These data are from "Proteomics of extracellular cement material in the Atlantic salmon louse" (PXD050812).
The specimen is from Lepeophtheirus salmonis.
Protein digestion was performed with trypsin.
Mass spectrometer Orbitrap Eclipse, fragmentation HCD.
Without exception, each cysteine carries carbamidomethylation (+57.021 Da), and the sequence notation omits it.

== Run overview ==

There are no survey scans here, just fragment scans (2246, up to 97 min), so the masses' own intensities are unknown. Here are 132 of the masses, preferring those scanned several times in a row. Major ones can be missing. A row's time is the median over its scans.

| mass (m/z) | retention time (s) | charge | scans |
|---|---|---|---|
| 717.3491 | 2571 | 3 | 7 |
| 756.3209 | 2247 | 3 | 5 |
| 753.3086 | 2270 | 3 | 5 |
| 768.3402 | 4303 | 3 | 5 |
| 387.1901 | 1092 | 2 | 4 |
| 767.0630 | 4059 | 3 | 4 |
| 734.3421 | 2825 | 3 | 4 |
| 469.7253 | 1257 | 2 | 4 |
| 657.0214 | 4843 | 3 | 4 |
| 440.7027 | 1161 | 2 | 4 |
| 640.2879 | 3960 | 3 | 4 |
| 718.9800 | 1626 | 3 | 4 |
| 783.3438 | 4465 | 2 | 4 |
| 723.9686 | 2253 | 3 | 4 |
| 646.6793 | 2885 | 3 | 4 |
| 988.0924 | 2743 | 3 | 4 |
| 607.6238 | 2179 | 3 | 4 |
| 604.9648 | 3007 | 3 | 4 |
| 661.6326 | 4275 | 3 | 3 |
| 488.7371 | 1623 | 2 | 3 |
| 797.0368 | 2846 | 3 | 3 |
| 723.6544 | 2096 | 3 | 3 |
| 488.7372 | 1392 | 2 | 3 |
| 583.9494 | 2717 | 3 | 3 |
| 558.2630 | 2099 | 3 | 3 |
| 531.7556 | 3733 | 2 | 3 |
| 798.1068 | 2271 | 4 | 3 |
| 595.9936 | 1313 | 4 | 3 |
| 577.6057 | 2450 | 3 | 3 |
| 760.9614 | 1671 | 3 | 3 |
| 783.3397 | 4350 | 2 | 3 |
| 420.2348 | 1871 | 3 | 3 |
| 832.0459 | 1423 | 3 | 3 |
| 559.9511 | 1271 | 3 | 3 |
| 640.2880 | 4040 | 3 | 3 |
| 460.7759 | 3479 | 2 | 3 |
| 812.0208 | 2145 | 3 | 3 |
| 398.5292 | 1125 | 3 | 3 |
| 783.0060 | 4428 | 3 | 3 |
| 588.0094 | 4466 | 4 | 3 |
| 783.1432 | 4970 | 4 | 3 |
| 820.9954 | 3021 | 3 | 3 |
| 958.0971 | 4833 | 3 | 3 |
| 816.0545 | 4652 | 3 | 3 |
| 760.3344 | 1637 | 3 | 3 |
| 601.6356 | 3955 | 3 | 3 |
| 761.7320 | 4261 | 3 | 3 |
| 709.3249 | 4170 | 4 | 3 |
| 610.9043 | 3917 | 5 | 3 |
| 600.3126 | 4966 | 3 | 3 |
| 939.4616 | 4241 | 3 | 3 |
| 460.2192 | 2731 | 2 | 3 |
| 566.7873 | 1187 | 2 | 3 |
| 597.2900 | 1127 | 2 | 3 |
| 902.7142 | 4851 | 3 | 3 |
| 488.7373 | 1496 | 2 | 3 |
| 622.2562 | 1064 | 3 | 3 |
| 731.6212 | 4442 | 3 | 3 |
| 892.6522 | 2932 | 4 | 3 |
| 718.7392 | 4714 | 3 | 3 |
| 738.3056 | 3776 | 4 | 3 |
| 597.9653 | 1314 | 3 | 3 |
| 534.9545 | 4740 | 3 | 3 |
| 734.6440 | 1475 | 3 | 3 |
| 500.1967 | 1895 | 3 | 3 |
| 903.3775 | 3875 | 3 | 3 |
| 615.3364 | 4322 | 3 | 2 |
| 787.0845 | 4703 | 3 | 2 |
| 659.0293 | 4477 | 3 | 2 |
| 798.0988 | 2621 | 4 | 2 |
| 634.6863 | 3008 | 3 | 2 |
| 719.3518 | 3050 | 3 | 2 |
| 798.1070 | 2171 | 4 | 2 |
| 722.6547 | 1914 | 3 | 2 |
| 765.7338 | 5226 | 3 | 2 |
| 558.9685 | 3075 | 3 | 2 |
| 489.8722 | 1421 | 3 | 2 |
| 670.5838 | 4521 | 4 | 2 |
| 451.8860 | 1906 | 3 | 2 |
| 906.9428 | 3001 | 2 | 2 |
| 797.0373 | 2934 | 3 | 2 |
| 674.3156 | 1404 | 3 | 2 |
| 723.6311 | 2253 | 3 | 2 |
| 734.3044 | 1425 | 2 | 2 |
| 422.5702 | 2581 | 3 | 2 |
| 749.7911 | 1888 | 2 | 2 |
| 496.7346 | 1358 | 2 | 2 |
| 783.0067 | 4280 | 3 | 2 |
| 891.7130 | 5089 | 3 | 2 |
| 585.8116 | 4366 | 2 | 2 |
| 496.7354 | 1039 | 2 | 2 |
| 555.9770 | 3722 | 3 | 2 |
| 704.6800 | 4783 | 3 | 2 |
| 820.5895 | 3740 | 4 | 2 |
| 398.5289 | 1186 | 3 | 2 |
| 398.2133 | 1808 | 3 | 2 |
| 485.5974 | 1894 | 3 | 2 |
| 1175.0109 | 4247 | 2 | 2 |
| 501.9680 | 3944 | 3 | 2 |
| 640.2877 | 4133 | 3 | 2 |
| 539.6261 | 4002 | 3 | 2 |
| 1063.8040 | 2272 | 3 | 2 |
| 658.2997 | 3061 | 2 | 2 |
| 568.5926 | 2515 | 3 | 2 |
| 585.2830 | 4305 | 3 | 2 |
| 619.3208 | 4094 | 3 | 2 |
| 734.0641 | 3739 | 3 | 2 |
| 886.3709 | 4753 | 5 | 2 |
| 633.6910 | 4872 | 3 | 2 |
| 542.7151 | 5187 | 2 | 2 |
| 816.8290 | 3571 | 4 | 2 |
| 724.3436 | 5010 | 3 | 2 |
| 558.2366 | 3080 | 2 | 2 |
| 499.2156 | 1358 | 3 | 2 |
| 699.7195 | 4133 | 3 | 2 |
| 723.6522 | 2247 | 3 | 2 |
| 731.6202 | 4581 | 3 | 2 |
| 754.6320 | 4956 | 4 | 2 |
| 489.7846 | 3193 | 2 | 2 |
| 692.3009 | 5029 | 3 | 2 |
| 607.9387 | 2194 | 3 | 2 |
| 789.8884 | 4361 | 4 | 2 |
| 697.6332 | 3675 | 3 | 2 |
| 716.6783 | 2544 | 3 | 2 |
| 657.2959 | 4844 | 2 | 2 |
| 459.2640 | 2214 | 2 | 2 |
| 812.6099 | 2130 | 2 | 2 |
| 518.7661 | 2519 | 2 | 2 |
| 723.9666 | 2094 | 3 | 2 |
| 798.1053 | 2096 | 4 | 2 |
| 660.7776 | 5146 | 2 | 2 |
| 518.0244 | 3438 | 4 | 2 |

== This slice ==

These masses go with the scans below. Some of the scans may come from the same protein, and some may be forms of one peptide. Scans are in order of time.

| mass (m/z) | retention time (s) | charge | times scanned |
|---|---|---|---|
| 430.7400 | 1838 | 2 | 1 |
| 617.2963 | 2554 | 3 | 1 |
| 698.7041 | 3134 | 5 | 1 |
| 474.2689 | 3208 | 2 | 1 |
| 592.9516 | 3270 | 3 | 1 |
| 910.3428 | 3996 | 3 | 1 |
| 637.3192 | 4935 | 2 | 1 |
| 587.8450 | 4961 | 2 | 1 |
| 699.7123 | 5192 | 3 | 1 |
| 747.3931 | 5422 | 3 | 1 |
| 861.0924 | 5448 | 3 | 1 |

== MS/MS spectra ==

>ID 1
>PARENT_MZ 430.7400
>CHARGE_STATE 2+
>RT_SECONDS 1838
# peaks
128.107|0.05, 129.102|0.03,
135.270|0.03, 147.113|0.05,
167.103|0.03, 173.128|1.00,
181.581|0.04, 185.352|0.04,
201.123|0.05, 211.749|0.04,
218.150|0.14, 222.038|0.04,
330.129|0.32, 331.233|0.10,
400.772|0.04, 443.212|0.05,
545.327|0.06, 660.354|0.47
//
Assignment: SIDDVIAK
Confidence in the match: good
Runners-up: n/a
From: threonine--tRNA ligase (A0A0K2TU10)
Interpreted peaks: 129.102: y1-H2O | 147.113: y1 | 173.128: a2 | 201.123: b2 | 218.150: y2 | 330.129: int. DDV | 331.233: y3 | 443.212: int. IDDV | 545.327: y5 | 660.354: y6

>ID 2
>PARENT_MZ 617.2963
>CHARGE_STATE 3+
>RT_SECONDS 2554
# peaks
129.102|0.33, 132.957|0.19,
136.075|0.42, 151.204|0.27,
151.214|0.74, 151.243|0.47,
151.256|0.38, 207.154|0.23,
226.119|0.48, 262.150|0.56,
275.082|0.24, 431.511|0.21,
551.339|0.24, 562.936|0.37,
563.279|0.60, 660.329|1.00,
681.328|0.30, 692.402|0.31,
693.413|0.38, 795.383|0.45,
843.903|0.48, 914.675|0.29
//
Assignment: YPDICGLENKPSVDSR
Confidence in the match: good
Runners-up: n/a
From: hypothetical protein (LSAA_2604, A0A7R8CI37)
Interpreted peaks: 136.075: immonium Y | 262.150: y2 | 563.279: y5 | 660.329: y6 | 681.328: y12(2+) | 795.383: y14(2+) | 843.903: y15(2+)

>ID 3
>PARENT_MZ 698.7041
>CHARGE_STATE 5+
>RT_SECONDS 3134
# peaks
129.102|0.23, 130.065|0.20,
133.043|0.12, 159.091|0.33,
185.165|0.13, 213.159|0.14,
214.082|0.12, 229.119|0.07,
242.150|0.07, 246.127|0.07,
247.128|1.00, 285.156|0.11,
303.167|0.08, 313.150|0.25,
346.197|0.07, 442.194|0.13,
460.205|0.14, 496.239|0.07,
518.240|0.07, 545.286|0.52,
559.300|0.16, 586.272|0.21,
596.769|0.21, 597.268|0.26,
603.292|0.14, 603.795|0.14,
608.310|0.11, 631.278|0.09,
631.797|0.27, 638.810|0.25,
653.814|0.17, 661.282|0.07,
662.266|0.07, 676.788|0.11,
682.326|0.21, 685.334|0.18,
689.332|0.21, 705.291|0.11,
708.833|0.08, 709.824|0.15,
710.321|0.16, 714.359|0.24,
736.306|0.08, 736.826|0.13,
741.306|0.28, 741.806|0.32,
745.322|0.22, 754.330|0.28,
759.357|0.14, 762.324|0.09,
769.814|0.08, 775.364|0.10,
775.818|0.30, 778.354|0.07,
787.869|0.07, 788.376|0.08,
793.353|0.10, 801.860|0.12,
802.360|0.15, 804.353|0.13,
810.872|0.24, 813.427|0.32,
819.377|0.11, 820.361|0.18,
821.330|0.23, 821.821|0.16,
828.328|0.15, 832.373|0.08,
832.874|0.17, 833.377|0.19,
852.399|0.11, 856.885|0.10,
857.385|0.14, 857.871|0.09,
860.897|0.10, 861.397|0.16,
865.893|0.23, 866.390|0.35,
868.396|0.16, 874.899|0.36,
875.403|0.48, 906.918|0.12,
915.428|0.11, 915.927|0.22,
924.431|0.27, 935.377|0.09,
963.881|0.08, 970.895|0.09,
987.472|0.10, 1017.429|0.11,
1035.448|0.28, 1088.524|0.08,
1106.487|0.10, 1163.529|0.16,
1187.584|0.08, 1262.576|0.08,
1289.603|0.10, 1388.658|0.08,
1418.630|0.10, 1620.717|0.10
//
Assignment: none found

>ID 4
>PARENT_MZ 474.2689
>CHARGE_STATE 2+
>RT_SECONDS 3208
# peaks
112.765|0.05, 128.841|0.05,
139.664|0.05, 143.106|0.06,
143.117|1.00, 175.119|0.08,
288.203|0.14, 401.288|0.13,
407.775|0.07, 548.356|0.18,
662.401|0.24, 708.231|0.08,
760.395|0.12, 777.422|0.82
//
Assignment: DGLNFILR
Confidence in the match: firm
Runners-up: n/a
From: hypothetical protein (LSAA_463, A0A7R8H0F7)
Interpreted peaks: 175.119: y1 | 288.203: y2 | 401.288: y3 | 548.356: y4 | 662.401: y5

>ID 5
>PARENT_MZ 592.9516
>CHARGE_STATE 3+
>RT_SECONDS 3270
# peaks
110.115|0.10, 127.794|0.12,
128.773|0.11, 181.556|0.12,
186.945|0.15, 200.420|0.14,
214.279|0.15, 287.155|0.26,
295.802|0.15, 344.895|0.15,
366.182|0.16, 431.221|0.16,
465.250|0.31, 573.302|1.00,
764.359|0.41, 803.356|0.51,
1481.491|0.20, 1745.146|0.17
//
Assignment: DLHVPSDPIDDPVSDR
Confidence in the match: good
Runners-up: n/a
From: Moesin/ezrin/radixin homolog 1 (A0A0K2UFE4)
Interpreted peaks: 287.155: y5(2+) | 366.182: b3 | 465.250: b4 | 573.302: y5 | 764.359: b7 | 803.356: y7

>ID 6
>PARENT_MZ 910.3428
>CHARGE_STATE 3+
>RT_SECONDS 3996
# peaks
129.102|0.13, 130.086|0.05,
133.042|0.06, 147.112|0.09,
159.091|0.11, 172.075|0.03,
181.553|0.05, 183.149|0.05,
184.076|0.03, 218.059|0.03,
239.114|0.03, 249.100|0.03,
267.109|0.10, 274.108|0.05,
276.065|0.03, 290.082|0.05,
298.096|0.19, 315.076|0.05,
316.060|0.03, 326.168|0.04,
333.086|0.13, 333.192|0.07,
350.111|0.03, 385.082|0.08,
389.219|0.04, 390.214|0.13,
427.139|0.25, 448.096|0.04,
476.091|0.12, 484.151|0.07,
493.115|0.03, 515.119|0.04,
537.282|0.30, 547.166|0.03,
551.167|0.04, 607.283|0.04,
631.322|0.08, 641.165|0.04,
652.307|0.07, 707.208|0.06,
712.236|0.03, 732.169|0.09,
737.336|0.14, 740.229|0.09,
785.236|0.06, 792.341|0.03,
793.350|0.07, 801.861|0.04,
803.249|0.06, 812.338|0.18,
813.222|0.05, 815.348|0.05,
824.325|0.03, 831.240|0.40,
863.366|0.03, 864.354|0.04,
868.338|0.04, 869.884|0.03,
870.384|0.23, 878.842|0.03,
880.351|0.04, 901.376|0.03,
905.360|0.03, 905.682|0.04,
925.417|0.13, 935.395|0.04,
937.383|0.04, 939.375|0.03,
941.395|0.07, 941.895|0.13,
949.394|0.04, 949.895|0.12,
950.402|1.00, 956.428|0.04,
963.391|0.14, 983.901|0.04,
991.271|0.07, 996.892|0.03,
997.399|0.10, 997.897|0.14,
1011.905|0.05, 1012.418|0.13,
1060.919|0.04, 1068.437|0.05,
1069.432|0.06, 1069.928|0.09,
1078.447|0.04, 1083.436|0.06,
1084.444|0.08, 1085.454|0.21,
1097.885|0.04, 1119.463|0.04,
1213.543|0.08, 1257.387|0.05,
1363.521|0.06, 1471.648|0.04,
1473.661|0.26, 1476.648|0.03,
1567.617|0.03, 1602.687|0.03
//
Assignment: none found

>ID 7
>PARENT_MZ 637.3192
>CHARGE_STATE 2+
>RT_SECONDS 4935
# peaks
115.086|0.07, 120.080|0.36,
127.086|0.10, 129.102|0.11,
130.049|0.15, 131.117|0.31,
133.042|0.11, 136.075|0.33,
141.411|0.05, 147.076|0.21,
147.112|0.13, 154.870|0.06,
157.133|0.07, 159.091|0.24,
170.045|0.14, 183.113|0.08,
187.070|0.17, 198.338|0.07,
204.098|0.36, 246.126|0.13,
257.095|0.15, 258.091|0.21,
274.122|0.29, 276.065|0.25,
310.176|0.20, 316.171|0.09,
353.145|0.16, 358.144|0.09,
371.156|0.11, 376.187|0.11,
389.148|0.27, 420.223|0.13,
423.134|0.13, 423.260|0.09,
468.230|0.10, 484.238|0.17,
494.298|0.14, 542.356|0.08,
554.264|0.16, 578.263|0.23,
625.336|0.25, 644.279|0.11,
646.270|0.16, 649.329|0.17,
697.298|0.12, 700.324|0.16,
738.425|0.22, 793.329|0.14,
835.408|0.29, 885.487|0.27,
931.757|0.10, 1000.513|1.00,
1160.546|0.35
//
Assignment: LCDFIMALYK
Confidence in the match: firm
Runners-up: n/a
From: ATP citrate synthase (LSAA_12864, A0A7R8D2I1)
Interpreted peaks: 120.080: immonium F | 129.102: y1-H2O | 133.042: immonium C(cam) | 136.075: immonium Y | 147.112: y1 | 246.126: a2 | 274.122: b2 | 276.065: int. CD | 310.176: y2 | 316.171: int. IMA | 376.187: int. DFI | 389.148: b3 | 423.134: int. CDF | 423.260: y3 | 494.298: y4 | 625.336: y5 | 738.425: y6 | 885.487: y7 | 1000.513: y8 | 1160.546: y9

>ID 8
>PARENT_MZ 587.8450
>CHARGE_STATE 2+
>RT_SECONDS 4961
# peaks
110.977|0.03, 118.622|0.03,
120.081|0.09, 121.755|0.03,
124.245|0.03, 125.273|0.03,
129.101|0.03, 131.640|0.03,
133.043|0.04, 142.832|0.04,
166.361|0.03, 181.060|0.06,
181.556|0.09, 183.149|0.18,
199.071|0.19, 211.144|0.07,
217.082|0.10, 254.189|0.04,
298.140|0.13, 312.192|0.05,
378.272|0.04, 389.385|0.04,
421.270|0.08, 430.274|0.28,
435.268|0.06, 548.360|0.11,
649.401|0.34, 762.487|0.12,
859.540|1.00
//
Assignment: ESVPLTLFLR
Confidence in the match: firm
Runners-up: n/a
From: Small ribosomal subunit protein eS4 (RpS4, A0A0K2UP84)
Interpreted peaks: 120.081: immonium F | 183.149: int. PL-CO | 199.071: b2-H2O | 211.144: int. PL | 217.082: b2 | 298.140: b3-H2O | 312.192: int. PLT | 421.270: y7-H2O(2+) | 430.274: y7(2+) | 435.268: y3 | 548.360: y4 | 649.401: y5 | 762.487: y6 | 859.540: y7

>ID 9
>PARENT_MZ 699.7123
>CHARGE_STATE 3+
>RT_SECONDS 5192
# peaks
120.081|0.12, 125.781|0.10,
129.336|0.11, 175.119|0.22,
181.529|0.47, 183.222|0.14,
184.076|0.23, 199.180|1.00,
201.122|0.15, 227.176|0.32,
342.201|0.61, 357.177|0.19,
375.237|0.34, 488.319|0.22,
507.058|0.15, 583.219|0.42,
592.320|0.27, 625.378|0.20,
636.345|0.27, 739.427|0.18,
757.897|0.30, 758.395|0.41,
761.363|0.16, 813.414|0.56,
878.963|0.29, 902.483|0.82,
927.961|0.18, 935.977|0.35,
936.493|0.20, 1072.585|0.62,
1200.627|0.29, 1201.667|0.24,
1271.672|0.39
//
Assignment: LIDLQGWAQGIYNHITVR
Confidence in the match: firm
Runners-up: n/a
From: dual-specificity kinase (LSAA_9593, A0A7R8D2K3)
Interpreted peaks: 175.119: y1 | 199.180: a2 | 201.122: int. TV | 227.176: b2 | 342.201: b3 | 357.177: int. DLQ | 375.237: y3 | 488.319: y4 | 592.320: y10-NH3(2+) | 625.378: y5 | 636.345: y11(2+) | 739.427: y6 | 757.897: y13(2+) | 758.395: y13(2+) 13C | 813.414: y14-NH3(2+) | 902.483: y7 | 935.977: y16(2+) | 1072.585: y9 | 1200.627: y10 | 1271.672: y11

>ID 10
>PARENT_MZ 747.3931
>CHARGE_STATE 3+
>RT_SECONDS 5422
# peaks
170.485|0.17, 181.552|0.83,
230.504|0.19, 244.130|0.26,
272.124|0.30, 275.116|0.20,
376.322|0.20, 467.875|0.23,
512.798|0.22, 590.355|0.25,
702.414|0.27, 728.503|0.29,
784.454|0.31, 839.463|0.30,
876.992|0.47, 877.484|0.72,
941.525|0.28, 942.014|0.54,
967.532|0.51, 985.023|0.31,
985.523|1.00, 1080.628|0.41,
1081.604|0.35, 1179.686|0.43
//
Assignment: DGVSEGQFLQVLQHELTAIR
Confidence in the match: good
Runners-up: n/a
From: Protein argonaute-1 (Ago1, A0A0K2TBD7)
Interpreted peaks: 244.130: a3 | 272.124: b3 | 590.355: y10(2+) | 702.414: y6 | 784.454: y13(2+) | 839.463: y7 | 876.992: y15(2+) | 941.525: y16(2+) | 967.532: y8 | 985.023: y17(2+) | 1080.628: y9 | 1179.686: y10

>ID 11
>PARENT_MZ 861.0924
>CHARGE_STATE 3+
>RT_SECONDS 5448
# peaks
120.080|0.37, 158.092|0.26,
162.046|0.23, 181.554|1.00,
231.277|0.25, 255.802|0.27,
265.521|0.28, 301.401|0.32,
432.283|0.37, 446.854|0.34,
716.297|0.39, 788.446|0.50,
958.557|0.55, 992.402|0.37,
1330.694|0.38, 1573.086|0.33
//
Assignment: QETFDIGLEAFENEGIENITALK
Confidence in the match: tentative
Runners-up: n/a
From: Spectrin alpha chain (A0A0K2TMK4), if the peptide is right
Interpreted peaks: 120.080: immonium F | 432.283: y4 | 788.446: y7 | 958.557: y9 | 1330.694: y12

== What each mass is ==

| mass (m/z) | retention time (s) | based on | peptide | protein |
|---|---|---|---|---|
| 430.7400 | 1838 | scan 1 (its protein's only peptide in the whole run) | SIDDVIAK | threonine--tRNA ligase (A0A0K2TU10) (rests on one peptide) |
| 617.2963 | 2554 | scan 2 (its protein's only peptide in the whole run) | YPDICGLENKPSVDSR | hypothetical protein (A0A7R8CI37) (rests on one peptide) |
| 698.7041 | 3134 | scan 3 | not assigned | - |
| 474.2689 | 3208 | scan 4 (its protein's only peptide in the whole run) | DGLNFILR | hypothetical protein (A0A7R8H0F7) (rests on one peptide) |
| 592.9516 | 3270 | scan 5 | DLHVPSDPIDDPVSDR | Moesin/ezrin/radixin homolog 1 (A0A0K2UFE4) |
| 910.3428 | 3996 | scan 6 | not assigned | - |
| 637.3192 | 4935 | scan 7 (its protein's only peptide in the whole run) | LCDFIMALYK | ATP citrate synthase (A0A7R8D2I1) (rests on one peptide) |
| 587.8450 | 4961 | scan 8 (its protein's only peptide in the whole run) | ESVPLTLFLR | RpS4 (rests on one peptide) |
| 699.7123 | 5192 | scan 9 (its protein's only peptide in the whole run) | LIDLQGWAQGIYNHITVR | dual-specificity kinase (A0A7R8D2K3) (rests on one peptide) |
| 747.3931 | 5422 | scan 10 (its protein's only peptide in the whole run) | DGVSEGQFLQVLQHELTAIR | Ago1 (rests on one peptide) |
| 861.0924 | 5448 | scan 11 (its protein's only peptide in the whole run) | QETFDIGLEAFENEGIENITALK (uncertain) | Spectrin alpha chain (A0A0K2TMK4), if the peptide is right (rests on one peptide) |